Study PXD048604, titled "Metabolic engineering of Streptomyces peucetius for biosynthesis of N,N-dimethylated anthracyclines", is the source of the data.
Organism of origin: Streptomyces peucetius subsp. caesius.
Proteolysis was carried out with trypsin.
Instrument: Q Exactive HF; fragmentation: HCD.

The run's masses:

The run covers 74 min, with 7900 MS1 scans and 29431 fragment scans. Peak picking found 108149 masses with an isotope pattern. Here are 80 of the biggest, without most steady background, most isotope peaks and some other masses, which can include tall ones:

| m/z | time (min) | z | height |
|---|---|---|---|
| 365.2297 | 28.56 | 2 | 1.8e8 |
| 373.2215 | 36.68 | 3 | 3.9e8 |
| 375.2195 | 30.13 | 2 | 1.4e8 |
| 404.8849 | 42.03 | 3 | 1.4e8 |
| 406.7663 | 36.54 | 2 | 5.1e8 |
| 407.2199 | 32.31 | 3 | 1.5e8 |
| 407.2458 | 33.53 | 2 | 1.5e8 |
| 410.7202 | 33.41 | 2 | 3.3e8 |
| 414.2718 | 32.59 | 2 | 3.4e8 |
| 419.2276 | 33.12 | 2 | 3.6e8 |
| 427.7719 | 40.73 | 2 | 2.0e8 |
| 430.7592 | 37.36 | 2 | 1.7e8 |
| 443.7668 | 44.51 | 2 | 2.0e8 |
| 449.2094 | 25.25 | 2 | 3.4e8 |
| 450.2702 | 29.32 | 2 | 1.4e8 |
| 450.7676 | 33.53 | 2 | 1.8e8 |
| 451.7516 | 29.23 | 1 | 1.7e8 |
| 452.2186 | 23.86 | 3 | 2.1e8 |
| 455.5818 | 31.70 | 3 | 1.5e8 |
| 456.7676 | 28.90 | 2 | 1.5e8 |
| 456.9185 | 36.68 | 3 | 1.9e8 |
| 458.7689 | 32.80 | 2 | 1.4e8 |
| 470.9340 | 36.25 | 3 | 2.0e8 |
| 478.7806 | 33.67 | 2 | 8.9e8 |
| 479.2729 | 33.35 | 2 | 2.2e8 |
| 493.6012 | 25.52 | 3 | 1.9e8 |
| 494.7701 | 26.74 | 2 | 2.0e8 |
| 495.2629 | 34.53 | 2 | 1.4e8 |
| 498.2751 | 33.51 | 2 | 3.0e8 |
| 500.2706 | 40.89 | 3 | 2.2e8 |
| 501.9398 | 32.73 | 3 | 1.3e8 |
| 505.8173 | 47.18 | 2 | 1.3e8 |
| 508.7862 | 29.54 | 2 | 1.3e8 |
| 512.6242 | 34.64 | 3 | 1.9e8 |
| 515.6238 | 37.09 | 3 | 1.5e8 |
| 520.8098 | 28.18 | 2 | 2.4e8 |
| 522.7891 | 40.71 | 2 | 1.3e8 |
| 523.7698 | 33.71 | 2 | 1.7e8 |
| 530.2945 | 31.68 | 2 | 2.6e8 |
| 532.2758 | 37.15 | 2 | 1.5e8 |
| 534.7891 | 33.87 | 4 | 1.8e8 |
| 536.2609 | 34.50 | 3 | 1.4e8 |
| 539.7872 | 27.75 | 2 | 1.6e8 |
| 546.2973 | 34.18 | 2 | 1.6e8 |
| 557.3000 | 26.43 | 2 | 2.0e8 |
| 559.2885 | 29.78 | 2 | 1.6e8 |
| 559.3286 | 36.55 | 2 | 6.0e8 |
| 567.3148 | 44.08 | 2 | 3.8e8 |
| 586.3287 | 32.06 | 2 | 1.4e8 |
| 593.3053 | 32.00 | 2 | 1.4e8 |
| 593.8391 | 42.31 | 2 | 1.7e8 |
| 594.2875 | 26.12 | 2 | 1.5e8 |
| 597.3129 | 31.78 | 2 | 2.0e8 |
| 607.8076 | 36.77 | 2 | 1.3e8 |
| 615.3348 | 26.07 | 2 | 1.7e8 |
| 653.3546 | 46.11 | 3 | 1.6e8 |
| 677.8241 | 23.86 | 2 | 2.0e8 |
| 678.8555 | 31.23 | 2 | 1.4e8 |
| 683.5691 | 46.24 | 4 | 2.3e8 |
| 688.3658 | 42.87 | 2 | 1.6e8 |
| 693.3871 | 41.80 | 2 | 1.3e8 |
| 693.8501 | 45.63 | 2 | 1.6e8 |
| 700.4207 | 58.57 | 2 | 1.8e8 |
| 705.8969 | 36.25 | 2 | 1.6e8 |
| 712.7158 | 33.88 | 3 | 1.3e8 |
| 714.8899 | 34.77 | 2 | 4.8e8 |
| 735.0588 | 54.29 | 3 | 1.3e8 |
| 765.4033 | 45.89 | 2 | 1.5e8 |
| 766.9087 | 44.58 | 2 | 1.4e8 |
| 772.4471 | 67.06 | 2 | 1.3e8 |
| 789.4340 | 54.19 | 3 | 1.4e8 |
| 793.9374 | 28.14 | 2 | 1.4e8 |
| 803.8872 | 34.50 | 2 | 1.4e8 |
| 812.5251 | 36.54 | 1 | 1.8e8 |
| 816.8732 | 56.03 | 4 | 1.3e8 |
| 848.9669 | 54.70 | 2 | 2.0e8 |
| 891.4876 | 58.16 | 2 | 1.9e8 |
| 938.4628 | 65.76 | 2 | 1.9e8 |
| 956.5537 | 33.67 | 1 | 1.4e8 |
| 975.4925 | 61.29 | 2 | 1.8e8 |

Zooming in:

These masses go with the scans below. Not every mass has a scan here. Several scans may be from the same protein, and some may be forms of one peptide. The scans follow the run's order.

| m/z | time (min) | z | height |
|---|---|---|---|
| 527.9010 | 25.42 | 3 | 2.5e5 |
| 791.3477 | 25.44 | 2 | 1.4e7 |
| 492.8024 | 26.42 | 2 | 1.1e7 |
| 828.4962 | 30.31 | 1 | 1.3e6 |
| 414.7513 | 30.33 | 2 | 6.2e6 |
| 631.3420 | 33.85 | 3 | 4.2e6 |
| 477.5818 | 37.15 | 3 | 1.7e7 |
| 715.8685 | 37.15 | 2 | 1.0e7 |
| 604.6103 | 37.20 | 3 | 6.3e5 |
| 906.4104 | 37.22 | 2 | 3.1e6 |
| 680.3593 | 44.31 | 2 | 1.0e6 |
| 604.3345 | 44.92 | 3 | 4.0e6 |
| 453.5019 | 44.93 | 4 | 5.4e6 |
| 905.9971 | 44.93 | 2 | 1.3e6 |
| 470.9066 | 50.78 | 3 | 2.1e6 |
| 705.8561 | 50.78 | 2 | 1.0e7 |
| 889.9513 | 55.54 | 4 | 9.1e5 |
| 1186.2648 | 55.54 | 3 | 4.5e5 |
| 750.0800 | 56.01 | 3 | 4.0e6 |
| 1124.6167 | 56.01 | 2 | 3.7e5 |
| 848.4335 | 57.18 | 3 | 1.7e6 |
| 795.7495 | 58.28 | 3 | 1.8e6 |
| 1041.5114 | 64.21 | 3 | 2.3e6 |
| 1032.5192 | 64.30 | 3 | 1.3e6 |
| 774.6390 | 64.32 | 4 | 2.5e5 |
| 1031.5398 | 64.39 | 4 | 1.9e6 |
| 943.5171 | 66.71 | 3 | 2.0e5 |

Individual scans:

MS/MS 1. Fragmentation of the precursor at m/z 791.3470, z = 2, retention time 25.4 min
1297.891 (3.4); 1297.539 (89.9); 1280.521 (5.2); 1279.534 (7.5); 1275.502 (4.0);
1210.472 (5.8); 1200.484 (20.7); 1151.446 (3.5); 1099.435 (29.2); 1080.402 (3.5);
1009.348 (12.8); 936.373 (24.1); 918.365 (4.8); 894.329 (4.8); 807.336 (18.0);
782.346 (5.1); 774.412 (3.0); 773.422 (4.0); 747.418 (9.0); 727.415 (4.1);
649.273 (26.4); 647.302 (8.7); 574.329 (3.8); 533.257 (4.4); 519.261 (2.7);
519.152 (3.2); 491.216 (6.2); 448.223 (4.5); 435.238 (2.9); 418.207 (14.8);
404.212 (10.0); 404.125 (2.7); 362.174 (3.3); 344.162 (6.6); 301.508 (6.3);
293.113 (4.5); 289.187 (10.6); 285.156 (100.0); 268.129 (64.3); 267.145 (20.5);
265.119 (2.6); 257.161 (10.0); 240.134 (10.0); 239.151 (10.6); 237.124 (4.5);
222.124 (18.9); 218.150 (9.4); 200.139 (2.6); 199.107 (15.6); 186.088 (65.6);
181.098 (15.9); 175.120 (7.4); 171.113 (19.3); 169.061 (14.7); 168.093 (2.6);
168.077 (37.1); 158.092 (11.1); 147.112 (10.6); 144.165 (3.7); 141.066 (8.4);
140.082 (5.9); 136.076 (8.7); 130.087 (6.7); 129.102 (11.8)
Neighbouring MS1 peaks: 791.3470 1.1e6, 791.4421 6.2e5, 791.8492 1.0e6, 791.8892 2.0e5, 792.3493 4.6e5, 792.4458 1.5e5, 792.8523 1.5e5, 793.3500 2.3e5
Assignments:
147.112	y1+ +K
218.150	y2+ +A
289.187	y3+ +A
404.212	y4+ +D
533.257	y5+ +E
647.302	y6+ +N
807.336	y7+ +C[+57.0215]
936.373	y8+ +E
1099.435	y9+ +Y
1200.484	y10+ +T
1297.539	y11+ +P
649.273	y11++
186.088	b2+ +QG
285.156	b3+ +V
129.102	y1-H2O+
130.087	y1-NH3+
200.139	y2-H2O+
1279.534	y11-H2O+
1280.521	y11-NH3+
168.077	b2-H2O+
169.061	b2-NH3+
267.145	b3-H2O+
268.129	b3-NH3+
918.365	b8-NH3+
1275.502	b11-H2O+
158.092	a2+
257.161	a3+
782.346	p-H2O++
171.113	internal PT-CO
181.098	internal PT-H2O
199.107	internal PT
237.124	internal TY-CO
265.119	internal TY
293.113	internal YE
404.125	internal EC[+57.0215]N
491.216	internal PTYE
519.152	internal C[+57.0215]NED
136.076	Imm-Y
Suggested sequence: QGVPTYEC[+57.0215]NEDAAK
Confidence: very strong

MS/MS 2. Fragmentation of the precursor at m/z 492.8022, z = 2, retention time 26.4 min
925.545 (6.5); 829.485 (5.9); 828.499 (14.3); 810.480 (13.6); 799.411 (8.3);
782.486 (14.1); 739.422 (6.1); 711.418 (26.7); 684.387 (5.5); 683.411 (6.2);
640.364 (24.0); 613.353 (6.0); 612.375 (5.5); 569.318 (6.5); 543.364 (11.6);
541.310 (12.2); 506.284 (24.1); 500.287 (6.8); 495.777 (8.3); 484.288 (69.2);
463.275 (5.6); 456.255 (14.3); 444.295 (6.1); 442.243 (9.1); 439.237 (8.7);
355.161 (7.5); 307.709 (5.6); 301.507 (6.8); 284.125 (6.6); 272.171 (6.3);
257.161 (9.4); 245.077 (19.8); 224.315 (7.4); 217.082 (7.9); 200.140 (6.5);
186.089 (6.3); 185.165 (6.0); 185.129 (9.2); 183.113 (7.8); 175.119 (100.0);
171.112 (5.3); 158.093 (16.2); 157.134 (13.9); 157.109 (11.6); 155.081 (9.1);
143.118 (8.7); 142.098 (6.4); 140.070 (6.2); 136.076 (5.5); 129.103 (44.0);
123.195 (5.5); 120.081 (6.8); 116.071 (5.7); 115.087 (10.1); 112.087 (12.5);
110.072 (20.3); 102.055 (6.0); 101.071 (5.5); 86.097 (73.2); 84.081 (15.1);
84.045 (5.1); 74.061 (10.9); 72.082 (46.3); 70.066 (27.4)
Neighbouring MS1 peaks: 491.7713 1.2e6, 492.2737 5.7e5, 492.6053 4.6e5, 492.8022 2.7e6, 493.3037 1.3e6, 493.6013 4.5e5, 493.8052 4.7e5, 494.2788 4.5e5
Assignments:
175.119	y1+ +R
444.295	y4+ +VAV
543.364	y5+ +V
828.499	y8+ +GVE
442.243	b4+
541.310	b5+ +V
711.418	b7+ +VA
810.480	b8+ +V
157.109	y1-H2O+
158.093	y1-NH3+
257.161	y2-NH3+
484.288	p-NH3++
72.082	Imm-V
84.045	Imm-E-H2O
102.055	Imm-E
112.087	Imm-R-NH3
Suggested sequence: RGVEVVAVR
Confidence: very strong

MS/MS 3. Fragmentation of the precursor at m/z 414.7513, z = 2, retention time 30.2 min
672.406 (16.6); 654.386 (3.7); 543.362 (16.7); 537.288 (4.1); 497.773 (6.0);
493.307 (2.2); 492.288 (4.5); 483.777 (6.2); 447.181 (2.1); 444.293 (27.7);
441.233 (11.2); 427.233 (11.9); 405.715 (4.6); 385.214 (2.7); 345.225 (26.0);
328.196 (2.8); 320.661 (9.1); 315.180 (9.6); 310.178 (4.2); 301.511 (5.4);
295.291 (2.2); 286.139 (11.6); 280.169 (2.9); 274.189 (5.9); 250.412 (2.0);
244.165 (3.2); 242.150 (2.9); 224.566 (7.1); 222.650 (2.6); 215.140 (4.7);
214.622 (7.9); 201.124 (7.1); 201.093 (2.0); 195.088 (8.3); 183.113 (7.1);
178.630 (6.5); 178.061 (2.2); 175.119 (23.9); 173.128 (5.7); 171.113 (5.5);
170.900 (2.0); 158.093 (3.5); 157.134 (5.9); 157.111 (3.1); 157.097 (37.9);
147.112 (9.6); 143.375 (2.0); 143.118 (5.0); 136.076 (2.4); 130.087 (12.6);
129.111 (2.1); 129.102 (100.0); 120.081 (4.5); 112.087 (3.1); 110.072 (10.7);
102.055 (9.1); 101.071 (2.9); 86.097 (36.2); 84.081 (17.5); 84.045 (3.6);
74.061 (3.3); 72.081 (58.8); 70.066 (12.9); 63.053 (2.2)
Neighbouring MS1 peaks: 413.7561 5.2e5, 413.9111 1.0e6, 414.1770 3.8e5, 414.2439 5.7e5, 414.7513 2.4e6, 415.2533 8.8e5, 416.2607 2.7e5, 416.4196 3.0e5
Compared with scan 2, this peptide measures about 156.10 Da lighter. The peaks in common include scan 2's y1+, y4+ and y5+. Moved by the same mass: scan 2's b4+ to 286.139 (b3+ here), b5+ to 385.214 (b4+ here), b8+ to 654.386 (b7+ here), y8+ to 672.406 (y6+ here).
Assignments:
175.119	y1+ +R
274.189	y2+ +V
345.225	y3+ +A
444.293	y4+ +V
222.650	y4++
543.362	y5+ +V
672.406	y6+ +E
157.097	b2+ +GV
286.139	b3+ +E
385.214	b4+ +V
654.386	b7+ +VAV
158.093	y1-NH3+
328.196	y3-NH3+
129.102	a2+
143.118	internal VA-CO
171.113	internal VA
72.081	Imm-V
84.045	Imm-E-H2O
102.055	Imm-E
112.087	Imm-R-NH3
Suggested sequence: GVEVVAVR
Confidence: very strong

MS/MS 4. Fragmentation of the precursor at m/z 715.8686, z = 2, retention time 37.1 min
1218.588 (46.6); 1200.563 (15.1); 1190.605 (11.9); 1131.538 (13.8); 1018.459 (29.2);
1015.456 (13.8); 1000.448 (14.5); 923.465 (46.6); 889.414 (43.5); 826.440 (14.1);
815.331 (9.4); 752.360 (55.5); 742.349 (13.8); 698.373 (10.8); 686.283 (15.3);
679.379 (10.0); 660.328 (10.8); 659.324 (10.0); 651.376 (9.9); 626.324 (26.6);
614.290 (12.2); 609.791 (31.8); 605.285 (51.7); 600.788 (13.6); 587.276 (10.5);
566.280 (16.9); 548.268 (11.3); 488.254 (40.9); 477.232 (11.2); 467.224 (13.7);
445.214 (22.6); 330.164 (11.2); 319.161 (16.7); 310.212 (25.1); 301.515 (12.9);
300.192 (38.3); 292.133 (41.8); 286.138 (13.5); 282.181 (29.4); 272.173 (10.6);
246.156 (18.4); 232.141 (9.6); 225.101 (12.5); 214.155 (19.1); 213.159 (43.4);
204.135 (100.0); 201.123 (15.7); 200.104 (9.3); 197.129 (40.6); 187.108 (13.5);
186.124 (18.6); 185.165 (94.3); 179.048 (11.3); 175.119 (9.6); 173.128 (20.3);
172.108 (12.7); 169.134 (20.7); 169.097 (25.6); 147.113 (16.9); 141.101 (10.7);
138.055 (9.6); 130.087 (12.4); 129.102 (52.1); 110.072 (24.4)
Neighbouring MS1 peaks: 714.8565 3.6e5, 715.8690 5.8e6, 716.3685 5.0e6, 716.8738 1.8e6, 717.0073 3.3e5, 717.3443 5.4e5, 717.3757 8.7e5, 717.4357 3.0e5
Assignments:
147.113	y1+ +K
204.135	y2+ +G
319.161	y3+ +D
477.232	y5+ +SA
548.268	y6+ +A
605.285	y7+ +G
752.360	y8+ +F
889.414	y9+ +H
445.214	y9++
1018.459	y10+ +E
1131.538	y11+ +L
566.280	y11++
1218.588	y12+ +S
609.791	y12++
659.324	y13++ +V
213.159	b2+ +IV
300.192	b3+ +S
679.379	b6+ +LEH
826.440	b7+ +F
129.102	y1-H2O+
130.087	y1-NH3+
186.124	y2-H2O+
187.108	y2-NH3+
587.276	y7-H2O+
1000.448	y10-H2O+
1200.563	y12-H2O+
600.788	y12-H2O++
282.181	b3-H2O+
185.165	a2+
173.128	internal SL-CO
201.123	internal SL
330.164	internal SLE
467.224	internal SLEH
110.072	Imm-H
Suggested sequence: IVSLEHFGASADGK
Confidence: very strong

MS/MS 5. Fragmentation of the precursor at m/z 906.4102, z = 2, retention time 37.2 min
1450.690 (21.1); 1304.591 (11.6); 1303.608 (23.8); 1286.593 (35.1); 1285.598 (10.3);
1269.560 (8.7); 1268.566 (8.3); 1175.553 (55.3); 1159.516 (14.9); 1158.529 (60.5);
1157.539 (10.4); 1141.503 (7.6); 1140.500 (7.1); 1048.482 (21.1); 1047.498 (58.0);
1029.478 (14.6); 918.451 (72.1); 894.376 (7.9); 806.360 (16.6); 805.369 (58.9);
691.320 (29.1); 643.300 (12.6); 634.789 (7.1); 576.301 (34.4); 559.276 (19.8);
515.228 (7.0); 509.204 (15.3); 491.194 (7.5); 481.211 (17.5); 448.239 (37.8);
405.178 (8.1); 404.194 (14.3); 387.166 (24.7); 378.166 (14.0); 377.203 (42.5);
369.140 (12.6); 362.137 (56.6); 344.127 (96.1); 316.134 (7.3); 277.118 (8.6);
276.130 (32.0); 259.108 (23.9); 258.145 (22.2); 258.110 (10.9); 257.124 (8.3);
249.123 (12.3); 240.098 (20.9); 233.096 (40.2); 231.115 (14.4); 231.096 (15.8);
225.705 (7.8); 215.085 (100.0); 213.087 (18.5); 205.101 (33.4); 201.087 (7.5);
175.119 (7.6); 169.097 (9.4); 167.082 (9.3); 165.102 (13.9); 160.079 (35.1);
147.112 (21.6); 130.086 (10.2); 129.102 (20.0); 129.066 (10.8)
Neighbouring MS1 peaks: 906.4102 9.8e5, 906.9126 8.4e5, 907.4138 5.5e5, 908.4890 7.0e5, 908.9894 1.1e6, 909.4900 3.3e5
Assignments:
147.112	y1+ +K
377.203	y3+ +TE
448.239	y4+ +A
576.301	y5+ +Q
691.320	y6+ +D
805.369	y7+ +N
918.451	y8+ +L
1047.498	y9+ +E
1175.553	y10+ +Q
1303.608	y11+ +Q
1450.690	y12+ +F
233.096	b2+ +MT
362.137	b3+ +E
509.204	b4+ +F
894.376	b7+ +QQE
129.102	y1-H2O+
130.086	y1-NH3+
258.145	y2-H2O+
559.276	y5-NH3+
1029.478	y9-H2O+
1157.539	y10-H2O+
1158.529	y10-NH3+
1285.598	y11-H2O+
1286.593	y11-NH3+
643.300	y11-H2O++
215.085	b2-H2O+
344.127	b3-H2O+
491.194	b4-H2O+
205.101	a2+
481.211	a4+
213.087	internal TE-H2O
231.096	internal TE
240.098	internal QE-H2O
249.123	internal EF-CO
257.124	internal QQ
258.110	internal QE
259.108	internal EF-H2O
277.118	internal EF
378.166	internal TEF
387.166	internal EFQ-H2O
404.194	internal FQQ
405.178	internal EFQ
Suggested sequence: MTEFQQELNDQATEK
Confidence: very strong

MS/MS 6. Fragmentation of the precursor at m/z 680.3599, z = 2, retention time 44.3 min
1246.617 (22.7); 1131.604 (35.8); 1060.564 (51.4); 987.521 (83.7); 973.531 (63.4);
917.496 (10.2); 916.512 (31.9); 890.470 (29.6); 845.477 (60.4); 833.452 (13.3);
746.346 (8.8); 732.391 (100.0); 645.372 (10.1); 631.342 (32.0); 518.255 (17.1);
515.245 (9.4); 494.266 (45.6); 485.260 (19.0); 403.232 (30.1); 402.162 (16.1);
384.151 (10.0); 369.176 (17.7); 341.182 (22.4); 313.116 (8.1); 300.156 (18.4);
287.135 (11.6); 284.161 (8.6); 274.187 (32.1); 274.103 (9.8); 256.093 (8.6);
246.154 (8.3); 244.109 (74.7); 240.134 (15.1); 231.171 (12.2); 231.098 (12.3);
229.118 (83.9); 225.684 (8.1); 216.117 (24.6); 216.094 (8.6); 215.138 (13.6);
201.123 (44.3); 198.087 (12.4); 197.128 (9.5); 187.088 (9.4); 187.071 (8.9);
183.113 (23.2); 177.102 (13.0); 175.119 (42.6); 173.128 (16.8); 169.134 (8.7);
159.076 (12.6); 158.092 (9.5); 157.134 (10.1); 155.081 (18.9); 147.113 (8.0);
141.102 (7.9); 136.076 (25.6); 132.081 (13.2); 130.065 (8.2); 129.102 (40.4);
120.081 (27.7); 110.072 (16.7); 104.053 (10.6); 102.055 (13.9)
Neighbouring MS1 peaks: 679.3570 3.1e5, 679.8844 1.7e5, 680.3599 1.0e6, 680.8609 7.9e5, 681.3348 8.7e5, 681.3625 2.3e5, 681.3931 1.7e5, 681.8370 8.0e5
Assignments:
175.119	y1+ +R
274.187	y2+ +V
403.232	y3+ +E
518.255	y4+ +D
631.342	y5+ +L
732.391	y6+ +T
845.477	y7+ +L
916.512	y8+ +A
973.531	y9+ +G
1060.564	y10+ +S
1131.604	y11+ +A
1246.617	y12+ +D
229.118	b2+ +ID
300.156	b3+ +A
515.245	b6+ +SGA
158.092	y1-NH3+
369.176	b4-H2O+
201.123	a2+
159.076	internal AS
187.071	internal DA
197.128	internal LT-H2O
215.138	internal LT
256.093	internal DAS-H2O
274.103	internal DAS
287.135	internal ASGA
102.055	Imm-E
Suggested sequence: IDASGALTLDEVR
Confidence: very strong
Looks chimeric with: GWMPGTSGNLSVR, charge 2, m/z 681.34; its peaks: b2+ 244.109, y6+ 645.372, y8+ 833.452, y9+ 890.470, y10+ 987.521

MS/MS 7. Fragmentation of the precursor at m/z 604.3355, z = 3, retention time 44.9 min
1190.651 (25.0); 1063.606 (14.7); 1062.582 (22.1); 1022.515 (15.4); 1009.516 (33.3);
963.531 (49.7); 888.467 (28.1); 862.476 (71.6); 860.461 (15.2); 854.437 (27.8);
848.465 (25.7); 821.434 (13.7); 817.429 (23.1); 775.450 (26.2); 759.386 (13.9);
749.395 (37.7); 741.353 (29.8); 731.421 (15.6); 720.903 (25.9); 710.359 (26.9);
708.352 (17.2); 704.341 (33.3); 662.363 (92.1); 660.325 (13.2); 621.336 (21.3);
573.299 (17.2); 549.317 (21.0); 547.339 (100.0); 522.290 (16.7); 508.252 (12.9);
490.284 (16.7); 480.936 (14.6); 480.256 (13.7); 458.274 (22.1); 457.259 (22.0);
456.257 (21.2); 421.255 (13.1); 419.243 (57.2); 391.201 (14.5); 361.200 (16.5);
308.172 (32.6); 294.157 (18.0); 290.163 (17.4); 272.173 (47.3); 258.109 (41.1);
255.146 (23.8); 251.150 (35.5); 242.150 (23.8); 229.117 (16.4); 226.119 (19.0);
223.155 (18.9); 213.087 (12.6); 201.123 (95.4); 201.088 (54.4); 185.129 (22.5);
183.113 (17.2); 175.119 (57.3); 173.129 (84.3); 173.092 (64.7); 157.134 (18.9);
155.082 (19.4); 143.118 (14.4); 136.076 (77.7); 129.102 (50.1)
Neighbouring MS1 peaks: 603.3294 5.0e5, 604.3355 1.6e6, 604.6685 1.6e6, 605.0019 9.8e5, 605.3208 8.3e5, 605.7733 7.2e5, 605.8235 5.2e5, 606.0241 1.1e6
Assignments:
175.119	y1+ +R
272.173	y2+ +P
419.243	y3+ +F
547.339	y4+ +K
662.363	y5+ +D
775.450	y6+ +I
862.476	y7+ +S
963.531	y8+ +T
1190.651	y10+ +QV
720.903	y12++ +HL
201.088	b2+ +AE
258.109	b3+ +G
508.252	b5+ +LH
621.336	b6+ +L
749.395	b7+ +Q
848.465	b8+ +V
255.146	y2-NH3+
173.092	a2+
480.256	a5+
173.129	internal VT-CO
183.113	internal VT-H2O
201.123	internal VT
223.155	internal LH-CO
229.117	internal ID
242.150	internal LQ
251.150	internal LH
308.172	internal GLH
391.201	internal DKF
421.255	internal GLHL
Suggested sequence: AEGLHLQVTSIDKFPR
Confidence: very strong

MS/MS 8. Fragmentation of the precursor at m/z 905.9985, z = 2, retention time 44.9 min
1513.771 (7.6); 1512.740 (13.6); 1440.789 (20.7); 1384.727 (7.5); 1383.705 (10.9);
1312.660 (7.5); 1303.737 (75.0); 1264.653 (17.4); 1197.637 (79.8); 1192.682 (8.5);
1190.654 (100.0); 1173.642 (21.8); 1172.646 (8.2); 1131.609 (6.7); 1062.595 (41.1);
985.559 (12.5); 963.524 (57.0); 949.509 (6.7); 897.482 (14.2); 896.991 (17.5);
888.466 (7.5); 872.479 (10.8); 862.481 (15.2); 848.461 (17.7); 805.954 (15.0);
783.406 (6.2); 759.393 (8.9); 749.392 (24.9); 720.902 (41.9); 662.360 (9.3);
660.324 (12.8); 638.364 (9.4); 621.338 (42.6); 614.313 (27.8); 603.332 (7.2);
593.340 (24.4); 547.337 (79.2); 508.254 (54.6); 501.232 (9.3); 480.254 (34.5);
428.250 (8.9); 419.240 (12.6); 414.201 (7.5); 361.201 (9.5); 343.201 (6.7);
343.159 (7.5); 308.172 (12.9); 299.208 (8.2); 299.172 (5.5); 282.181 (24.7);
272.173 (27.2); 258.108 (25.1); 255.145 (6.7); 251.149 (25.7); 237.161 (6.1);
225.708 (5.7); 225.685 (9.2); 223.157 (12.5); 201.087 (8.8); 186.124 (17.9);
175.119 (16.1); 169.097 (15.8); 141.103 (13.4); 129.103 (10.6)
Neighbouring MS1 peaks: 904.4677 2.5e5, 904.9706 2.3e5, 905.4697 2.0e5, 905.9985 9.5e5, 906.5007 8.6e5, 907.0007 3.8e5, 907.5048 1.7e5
The same neutral mass as scan 7, at another charge and at about the same time. Shared peaks include scan 7's y2+, y3+, y4+, y5+, y7+, y8+, y10+ and y12++.
Assignments:
175.119	y1+ +R
272.173	y2+ +P
419.240	y3+ +F
547.337	y4+ +K
662.360	y5+ +D
862.481	y7+ +SI
963.524	y8+ +T
1062.595	y9+ +V
1190.654	y10+ +Q
1303.737	y11+ +L
1440.789	y12+ +H
720.902	y12++
805.954	y14++ +GL
201.087	b2+ +AE
258.108	b3+ +G
508.254	b5+ +LH
621.338	b6+ +L
749.392	b7+ +Q
848.461	b8+ +V
949.509	b9+ +T
1264.653	b12+ +SID
255.145	y2-NH3+
1172.646	y10-H2O+
603.332	b6-H2O+
1131.609	b11-H2O+
480.254	a5+
593.340	a6+
896.991	p-H2O++
897.482	p-NH3++
223.157	internal LH-CO
251.149	internal LH
308.172	internal GLH
Suggested sequence: AEGLHLQVTSIDKFPR
Confidence: very strong

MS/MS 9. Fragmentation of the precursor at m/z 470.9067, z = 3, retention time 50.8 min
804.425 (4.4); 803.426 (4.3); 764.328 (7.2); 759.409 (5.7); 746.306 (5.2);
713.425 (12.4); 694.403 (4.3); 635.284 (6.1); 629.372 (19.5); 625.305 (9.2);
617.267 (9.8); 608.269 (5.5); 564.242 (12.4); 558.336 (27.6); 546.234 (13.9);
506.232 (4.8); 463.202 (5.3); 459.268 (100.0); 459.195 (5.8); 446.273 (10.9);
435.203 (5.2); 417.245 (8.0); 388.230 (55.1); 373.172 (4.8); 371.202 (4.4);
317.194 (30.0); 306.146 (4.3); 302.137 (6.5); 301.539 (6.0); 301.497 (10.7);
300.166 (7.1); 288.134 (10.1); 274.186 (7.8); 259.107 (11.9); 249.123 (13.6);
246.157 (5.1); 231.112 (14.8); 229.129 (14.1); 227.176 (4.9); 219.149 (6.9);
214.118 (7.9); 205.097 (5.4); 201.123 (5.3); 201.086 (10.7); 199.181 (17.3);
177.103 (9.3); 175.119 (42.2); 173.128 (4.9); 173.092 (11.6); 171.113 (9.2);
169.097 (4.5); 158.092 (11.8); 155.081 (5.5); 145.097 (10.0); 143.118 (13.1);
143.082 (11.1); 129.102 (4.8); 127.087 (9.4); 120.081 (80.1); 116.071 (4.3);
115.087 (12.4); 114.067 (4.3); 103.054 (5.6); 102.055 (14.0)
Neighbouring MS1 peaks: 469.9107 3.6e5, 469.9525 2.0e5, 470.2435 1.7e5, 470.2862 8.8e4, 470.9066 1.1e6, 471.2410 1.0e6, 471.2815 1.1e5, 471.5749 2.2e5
Assignments:
175.119	y1+ +R
246.157	y2+ +A
317.194	y3+ +A
388.230	y4+ +A
459.268	y5+ +A
558.336	y6+ +V
629.372	y7+ +A
158.092	y1-NH3+
229.129	y2-NH3+
300.166	y3-NH3+
371.202	y4-NH3+
259.107	b2-H2O+
463.202	b4-H2O+
564.242	b5-H2O+
635.284	b6-H2O+
764.328	b7-H2O+
102.055	a1+
249.123	a2+
306.146	a3+
115.087	internal AA-CO
143.082	internal AA
143.118	internal AV-CO
145.097	internal TA-CO
155.081	internal TA-H2O
171.113	internal AV
173.092	internal TA
177.103	internal FG-CO
201.086	internal AE
205.097	internal FG
214.118	internal AAA
302.137	internal TAE
373.172	internal TAEA
120.081	Imm-F
Suggested sequence: EFGFTAEAVAAAAR
Confidence: very strong

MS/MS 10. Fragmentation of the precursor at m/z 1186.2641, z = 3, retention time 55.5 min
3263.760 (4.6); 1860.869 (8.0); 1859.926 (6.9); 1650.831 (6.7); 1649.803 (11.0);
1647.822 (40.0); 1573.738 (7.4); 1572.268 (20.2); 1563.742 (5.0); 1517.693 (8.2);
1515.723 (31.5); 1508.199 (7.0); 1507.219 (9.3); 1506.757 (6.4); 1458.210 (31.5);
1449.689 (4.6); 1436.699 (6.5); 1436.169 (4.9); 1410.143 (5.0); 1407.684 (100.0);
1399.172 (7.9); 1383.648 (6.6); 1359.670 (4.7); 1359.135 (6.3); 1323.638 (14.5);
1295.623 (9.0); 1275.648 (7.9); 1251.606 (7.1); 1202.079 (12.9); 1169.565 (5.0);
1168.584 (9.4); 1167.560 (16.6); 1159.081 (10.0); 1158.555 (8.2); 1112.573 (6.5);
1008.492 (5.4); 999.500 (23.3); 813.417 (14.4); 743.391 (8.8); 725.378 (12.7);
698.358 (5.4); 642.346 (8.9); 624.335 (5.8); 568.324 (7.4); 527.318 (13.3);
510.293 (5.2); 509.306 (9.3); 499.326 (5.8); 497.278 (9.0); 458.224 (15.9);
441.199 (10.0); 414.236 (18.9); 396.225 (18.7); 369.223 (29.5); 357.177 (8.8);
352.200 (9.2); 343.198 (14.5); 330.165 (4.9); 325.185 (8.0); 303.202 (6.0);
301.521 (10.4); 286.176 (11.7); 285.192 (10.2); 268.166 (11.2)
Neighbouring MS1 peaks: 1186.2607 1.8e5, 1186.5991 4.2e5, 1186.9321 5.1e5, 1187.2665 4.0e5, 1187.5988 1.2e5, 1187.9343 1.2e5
Assignments:
369.223	y3+ +PPR
497.278	y4+ +Q
568.324	y5+ +A
813.417	y8+ +SSA
999.500	y9+ +W
1112.573	y10+ +L
1275.648	y11+ +Y
1647.822	y15+
1859.926	y17+ +PD
1008.492	y18++ +R
1158.555	y22++
1202.079	y23++ +S
1251.606	y24++ +V
1323.638	y26++ +GS
1407.684	y28++ +PA
1458.210	y29++ +T
1515.723	y30++ +D
1572.268	y31++ +L
286.176	b3+ +ALT
414.236	b4+ +Q
527.318	b5+ +L
642.346	b6+ +D
743.391	b7+ +T
352.200	y3-NH3+
1573.738	y14-NH3+
1399.172	y28-NH3++
1449.689	y29-NH3++
1507.219	y30-NH3++
1563.742	y31-NH3++
268.166	b3-H2O+
396.225	b4-H2O+
509.306	b5-H2O+
510.293	b5-NH3+
624.335	b6-H2O+
725.378	b7-H2O+
325.185	internal LTQ-H2O
330.165	internal LDT
343.198	internal LTQ
357.177	internal QLD
458.224	internal TQLD
Suggested sequence: ALTQLDTPAGSVSGATARPDGSVEYLWSSAAQPPR
Confidence: very strong

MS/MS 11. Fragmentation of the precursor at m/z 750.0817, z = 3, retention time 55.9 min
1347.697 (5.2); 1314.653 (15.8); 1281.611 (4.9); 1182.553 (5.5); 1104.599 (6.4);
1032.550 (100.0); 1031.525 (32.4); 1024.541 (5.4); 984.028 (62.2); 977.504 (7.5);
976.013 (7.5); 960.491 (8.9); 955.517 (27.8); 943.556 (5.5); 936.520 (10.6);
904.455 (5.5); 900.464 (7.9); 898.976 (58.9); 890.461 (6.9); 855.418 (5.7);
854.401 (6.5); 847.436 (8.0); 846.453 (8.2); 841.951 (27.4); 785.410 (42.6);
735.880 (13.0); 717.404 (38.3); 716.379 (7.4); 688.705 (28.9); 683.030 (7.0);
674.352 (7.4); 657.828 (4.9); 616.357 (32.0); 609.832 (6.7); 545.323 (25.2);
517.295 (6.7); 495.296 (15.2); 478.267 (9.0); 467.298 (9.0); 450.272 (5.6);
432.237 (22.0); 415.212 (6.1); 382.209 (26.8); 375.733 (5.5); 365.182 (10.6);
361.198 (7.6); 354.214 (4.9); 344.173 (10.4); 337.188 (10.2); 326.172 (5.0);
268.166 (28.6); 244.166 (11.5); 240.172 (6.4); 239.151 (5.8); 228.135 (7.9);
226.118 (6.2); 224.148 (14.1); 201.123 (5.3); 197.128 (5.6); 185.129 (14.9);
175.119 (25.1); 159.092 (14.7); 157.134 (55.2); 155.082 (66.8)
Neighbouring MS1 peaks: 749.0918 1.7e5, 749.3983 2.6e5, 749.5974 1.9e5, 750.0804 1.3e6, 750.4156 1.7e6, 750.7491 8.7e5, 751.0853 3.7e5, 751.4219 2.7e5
Assignments:
175.119	y1+ +R
361.198	y2+ +W
432.237	y3+ +A
545.323	y4+ +I
616.357	y5+ +A
717.404	y6+ +T
846.453	y7+ +E
960.491	y8+ +N
1031.525	y9+ +A
1314.653	y12+ +PAD
657.828	y12++
735.880	y13++ +R
785.410	y14++ +V
841.951	y15++ +I
898.976	y16++ +N
955.517	y17++ +L
984.028	y18++ +G
1032.550	y19++ +P
688.705	y19+++
185.129	b2+ +AI
344.173	y2-NH3+
415.212	y3-NH3+
890.461	y16-NH3++
157.134	a2+
155.082	internal PG
228.135	internal LN
268.166	internal IPG
382.209	internal PGLN
495.296	internal PGLNI
159.092	Imm-W
Suggested sequence: AIPGLNIVRPADANETAIAWR
Confidence: very strong

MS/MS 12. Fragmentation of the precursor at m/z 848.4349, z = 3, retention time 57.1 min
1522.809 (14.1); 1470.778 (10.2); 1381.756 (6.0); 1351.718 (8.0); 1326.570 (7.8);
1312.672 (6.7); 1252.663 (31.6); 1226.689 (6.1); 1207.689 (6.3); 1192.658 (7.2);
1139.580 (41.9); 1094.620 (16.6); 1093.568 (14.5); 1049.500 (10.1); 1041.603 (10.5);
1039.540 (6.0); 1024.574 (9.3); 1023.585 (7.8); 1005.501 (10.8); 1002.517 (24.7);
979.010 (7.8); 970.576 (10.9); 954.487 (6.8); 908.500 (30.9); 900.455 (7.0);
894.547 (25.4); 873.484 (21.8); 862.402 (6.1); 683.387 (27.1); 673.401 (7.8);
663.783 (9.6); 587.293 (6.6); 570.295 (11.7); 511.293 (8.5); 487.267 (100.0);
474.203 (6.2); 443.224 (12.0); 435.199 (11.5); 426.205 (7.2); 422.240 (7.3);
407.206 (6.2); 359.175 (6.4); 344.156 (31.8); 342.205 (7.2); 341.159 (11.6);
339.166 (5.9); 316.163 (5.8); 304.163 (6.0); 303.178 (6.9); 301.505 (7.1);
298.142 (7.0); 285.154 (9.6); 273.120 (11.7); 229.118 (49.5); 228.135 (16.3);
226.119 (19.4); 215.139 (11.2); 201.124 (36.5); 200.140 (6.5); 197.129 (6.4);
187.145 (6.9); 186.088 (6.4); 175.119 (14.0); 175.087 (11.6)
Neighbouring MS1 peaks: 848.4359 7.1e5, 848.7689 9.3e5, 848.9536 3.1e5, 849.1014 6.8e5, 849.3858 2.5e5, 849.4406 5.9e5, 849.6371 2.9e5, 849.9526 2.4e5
Assignments:
487.267	y4+
683.387	y6+ +PV
908.500	y8+ +PQ
1039.540	y9+ +M
1312.672	y12+ +SSV
1522.809	y14+ +PL
979.010	y18++
229.118	b2+ +VE
342.205	b3+ +I
587.293	b5+ +NM
316.163	y2-NH3+
285.154	y5-NH3++
201.124	a2+
298.142	internal PAE
341.159	internal PGW
359.175	internal INM
422.240	internal PQPV
435.199	internal PAEH
Suggested sequence: VEINMPAEHPLSSVMPQPVPGWK
Confidence: strong

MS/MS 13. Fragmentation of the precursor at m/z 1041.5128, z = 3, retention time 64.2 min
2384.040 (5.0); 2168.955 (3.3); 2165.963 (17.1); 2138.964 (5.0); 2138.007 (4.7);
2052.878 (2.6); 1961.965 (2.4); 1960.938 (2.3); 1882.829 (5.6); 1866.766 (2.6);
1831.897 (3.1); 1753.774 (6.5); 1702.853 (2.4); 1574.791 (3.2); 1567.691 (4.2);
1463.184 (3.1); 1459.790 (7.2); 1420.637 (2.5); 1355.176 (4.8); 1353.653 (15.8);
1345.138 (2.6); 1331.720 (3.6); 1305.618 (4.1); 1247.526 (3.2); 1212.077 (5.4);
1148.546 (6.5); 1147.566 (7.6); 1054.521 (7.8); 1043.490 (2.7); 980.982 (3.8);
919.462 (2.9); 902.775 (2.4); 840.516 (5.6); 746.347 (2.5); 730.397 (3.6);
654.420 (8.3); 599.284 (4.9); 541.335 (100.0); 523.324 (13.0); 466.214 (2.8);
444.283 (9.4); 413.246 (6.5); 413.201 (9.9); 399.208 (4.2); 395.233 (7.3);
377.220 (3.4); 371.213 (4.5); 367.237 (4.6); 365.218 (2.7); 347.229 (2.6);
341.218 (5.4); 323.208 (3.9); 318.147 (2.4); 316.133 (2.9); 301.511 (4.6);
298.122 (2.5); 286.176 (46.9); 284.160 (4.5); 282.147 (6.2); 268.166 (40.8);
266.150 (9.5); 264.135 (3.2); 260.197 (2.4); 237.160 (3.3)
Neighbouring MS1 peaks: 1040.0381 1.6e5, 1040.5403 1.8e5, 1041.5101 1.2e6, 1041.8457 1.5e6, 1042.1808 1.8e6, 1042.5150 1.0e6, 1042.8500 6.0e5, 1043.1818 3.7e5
Assignments:
260.197	y2+ +LK
347.229	y3+ +S
444.283	y4+ +P
541.335	y5+ +P
654.420	y6+ +L
840.516	y8+ +SV
1331.720	y12+
1459.790	y13+ +Q
730.397	y13++
1574.791	y14+ +D
1702.853	y15+ +Q
1831.897	y16+ +E
1960.938	y17+ +E
980.982	y17++
1054.521	y18++ +F
1147.566	y19++ +W
1212.077	y20++ +E
1353.653	y23++ +PSV
286.176	b3+ +VVS
1420.637	b12+
523.324	y5-H2O+
1345.138	y23-NH3++
268.166	b3-H2O+
399.208	b4-H2O+
266.150	internal PSV-H2O
284.160	internal PSV
298.122	internal SMP-H2O
316.133	internal SMP
318.147	internal VSM
413.201	internal PSVE
599.284	internal PSVEW
746.347	internal PSVEWF
Suggested sequence: VVSMPSVEWFEEQDQGYRDSVLPPSLK
Confidence: very strong

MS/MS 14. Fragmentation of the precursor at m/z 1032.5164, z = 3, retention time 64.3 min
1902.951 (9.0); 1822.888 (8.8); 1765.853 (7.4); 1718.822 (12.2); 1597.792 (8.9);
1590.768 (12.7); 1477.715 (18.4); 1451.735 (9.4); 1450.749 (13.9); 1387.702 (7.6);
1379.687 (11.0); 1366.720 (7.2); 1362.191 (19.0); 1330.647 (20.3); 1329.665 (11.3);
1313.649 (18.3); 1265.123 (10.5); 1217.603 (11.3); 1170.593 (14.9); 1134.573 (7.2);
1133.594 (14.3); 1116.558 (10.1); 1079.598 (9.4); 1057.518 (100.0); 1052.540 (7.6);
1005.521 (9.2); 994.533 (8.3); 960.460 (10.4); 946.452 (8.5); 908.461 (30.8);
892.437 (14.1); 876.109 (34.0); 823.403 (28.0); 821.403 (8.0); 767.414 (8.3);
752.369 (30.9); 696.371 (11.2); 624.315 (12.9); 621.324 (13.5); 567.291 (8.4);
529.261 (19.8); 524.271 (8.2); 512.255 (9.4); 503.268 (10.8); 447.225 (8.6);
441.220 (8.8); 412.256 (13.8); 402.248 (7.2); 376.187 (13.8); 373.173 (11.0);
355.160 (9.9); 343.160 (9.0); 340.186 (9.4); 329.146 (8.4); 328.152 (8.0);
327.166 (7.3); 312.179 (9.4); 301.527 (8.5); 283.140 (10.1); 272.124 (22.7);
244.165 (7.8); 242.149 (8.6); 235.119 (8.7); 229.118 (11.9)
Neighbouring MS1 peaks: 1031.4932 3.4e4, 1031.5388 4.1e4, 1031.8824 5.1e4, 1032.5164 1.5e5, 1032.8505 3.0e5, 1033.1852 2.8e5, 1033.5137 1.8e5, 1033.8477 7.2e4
Assignments:
312.179	y2+ +HR
441.220	y3+ +E
512.255	y4+ +A
696.371	y6+ +AL
767.414	y7+ +A
994.533	y9+ +NL
1379.687	y13+
1450.749	y14+ +A
1597.792	y15+ +F
1822.888	y18+ +GPA
229.118	b2+ +DI
376.187	b3+ +F
447.225	b4+ +A
1330.647	b14+
340.186	y6-NH3++
1313.649	b14-NH3+
242.149	internal AGI
327.166	internal TGPA
329.146	internal AEQ
Suggested sequence: DIFAEQVGAAGITGPAFAGNDVNLAALAEHR
Confidence: strong

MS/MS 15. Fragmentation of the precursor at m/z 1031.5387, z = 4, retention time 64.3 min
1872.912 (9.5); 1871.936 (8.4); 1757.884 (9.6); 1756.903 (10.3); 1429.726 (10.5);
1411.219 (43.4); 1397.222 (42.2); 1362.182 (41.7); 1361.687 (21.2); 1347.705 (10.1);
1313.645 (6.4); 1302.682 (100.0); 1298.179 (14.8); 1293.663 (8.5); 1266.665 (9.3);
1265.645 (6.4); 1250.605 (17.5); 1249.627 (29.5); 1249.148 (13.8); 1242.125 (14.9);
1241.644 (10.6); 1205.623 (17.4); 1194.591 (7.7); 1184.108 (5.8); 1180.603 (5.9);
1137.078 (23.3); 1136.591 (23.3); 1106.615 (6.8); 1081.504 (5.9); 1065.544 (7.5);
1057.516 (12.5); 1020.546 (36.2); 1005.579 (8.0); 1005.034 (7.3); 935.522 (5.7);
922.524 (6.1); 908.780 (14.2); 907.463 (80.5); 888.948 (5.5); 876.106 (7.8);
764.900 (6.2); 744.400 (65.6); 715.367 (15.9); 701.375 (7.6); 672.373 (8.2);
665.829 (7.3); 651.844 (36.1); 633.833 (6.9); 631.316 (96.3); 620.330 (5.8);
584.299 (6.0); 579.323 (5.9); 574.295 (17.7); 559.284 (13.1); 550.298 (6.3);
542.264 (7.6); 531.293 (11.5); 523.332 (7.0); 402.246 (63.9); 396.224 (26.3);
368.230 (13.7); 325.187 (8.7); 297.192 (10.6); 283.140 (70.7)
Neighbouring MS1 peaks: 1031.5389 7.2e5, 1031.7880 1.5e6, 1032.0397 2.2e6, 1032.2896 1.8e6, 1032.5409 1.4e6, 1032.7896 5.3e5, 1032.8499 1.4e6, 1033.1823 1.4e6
Assignments:
402.246	y4+
574.295	y6+ +GD
631.316	y7+ +G
744.400	y8+ +I
907.463	y9+ +Y
1020.546	y10+ +L
1205.623	y12+ +GQ
1302.682	y13+ +P
651.844	y13++
701.375	y14++ +V
1184.108	y23++
1241.644	y24++ +D
1298.179	y25++ +L
1347.705	y26++ +V
523.332	b5+
1005.579	b10+
1106.615	b11+ +T
1266.665	b12+ +C[+57.0215]
633.833	b12++
1429.726	b13+ +Y
715.367	b13++
764.900	b14++ +V
1756.903	b16+ +LD
1871.936	b17+ +D
1136.591	b20++ +MLR
1249.148	b22++ +PQ
1361.687	b25++ +PAG
1411.219	b26++ +V
1249.627	b12-NH3+
283.140	internal PGQ
325.187	internal PAGV
396.224	internal PGQL
550.298	internal PQPAGV
559.284	internal PGQLY
672.373	internal PGQLYI
1362.182	b25++ iso1
Suggested sequence: VPIGRPISNATC[+57.0215]YVLDDMLRPQPAGVPGQLYIGGDGVAR
Confidence: very strong

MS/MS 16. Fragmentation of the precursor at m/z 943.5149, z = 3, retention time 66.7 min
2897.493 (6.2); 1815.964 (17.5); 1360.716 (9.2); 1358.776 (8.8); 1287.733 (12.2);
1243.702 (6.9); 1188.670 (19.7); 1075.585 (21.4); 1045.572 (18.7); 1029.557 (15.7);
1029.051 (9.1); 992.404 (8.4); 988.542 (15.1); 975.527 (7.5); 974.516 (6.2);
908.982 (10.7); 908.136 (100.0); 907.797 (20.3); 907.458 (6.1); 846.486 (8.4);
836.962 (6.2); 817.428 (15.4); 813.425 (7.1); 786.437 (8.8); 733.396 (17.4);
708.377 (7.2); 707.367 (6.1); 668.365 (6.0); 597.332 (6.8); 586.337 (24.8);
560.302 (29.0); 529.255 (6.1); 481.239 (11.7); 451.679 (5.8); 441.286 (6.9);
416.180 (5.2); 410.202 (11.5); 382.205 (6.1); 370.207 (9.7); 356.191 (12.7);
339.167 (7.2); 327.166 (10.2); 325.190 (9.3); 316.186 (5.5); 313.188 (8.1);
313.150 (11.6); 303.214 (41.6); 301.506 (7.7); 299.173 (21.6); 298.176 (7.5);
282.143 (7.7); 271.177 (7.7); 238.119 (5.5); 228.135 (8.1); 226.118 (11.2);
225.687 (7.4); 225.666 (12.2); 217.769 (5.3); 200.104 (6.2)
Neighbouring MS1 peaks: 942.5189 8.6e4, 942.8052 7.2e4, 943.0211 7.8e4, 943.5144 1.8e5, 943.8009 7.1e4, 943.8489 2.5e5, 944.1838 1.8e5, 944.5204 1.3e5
Assignments:
303.214	y2+ +KR
586.337	y5+ +PAD
733.396	y6+ +F
846.486	y7+ +I
1075.585	y9+ +TQ
1188.670	y10+ +I
1287.733	y11+ +V
1358.776	y12+ +A
1815.964	y16+
299.173	b3+ +AVQ
356.191	b4+ +G
597.332	b7+ +LGA
668.365	b8+ +A
282.143	b3-NH3+
339.167	b4-NH3+
271.177	a3+
200.104	internal GAA
228.135	internal GLG
313.188	internal LGAA
327.166	internal TPQ
Suggested sequence: AVQGLGAALMTPQTMAVITQIFPADKR
Confidence: very strong

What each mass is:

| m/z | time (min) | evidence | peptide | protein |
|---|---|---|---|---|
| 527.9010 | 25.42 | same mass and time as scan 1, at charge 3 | QGVPTYEC[+57.0215]NEDAAK | tkt |
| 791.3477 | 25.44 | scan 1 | QGVPTYEC[+57.0215]NEDAAK | tkt |
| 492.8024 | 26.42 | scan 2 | RGVEVVAVR | dapD |
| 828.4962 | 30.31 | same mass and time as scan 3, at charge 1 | GVEVVAVR | dapD |
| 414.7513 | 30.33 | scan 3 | GVEVVAVR | dapD |
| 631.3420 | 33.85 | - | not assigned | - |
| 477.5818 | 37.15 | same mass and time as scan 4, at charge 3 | IVSLEHFGASADGK | tkt |
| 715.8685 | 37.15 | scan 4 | IVSLEHFGASADGK | tkt |
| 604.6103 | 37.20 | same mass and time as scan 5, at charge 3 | MTEFQQELNDQATEK | - |
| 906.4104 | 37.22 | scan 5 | MTEFQQELNDQATEK | - |
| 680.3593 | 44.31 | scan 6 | IDASGALTLDEVR | - |
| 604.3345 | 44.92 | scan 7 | AEGLHLQVTSIDKFPR | dapD |
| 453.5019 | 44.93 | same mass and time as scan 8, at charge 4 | AEGLHLQVTSIDKFPR | dapD |
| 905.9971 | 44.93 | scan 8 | AEGLHLQVTSIDKFPR | dapD |
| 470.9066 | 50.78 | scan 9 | EFGFTAEAVAAAAR | tkt |
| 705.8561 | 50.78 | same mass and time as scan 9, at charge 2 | EFGFTAEAVAAAAR | tkt |
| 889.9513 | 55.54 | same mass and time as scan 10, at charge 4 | ALTQLDTPAGSVSGATARPDGSVEYLWSSAAQPPR | - |
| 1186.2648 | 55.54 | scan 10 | ALTQLDTPAGSVSGATARPDGSVEYLWSSAAQPPR | - |
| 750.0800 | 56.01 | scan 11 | AIPGLNIVRPADANETAIAWR | tkt |
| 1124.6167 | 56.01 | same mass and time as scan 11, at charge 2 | AIPGLNIVRPADANETAIAWR | tkt |
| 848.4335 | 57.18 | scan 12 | VEINMPAEHPLSSVMPQPVPGWK | - |
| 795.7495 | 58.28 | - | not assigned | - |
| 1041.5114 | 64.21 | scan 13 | VVSMPSVEWFEEQDQGYRDSVLPPSLK | tkt |
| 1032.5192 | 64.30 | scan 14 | DIFAEQVGAAGITGPAFAGNDVNLAALAEHR | - |
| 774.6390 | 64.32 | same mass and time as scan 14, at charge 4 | DIFAEQVGAAGITGPAFAGNDVNLAALAEHR | - |
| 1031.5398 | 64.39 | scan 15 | VPIGRPISNATC[+57.0215]YVLDDMLRPQPAGVPGQLYIGGDGVAR | - |
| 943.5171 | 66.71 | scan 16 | AVQGLGAALMTPQTMAVITQIFPADKR | - |

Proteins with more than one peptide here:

- Scans 1, 4, 9, 11 and 13: 5 peptides of Transketolase (tkt, A0ABY6I696). These scans cover residues 508-528, 551-564, 607-633, 656-669 and 674-687 of its 695 residues.
- Scans 2, 3, 7 and 8: 3 peptides of 2,3,4,5-tetrahydropyridine-2,6-dicarboxylate N-succinyltransferase (dapD, A0ABY6I6J4). These scans cover residues 72-80 and 147-162 of its 330 residues.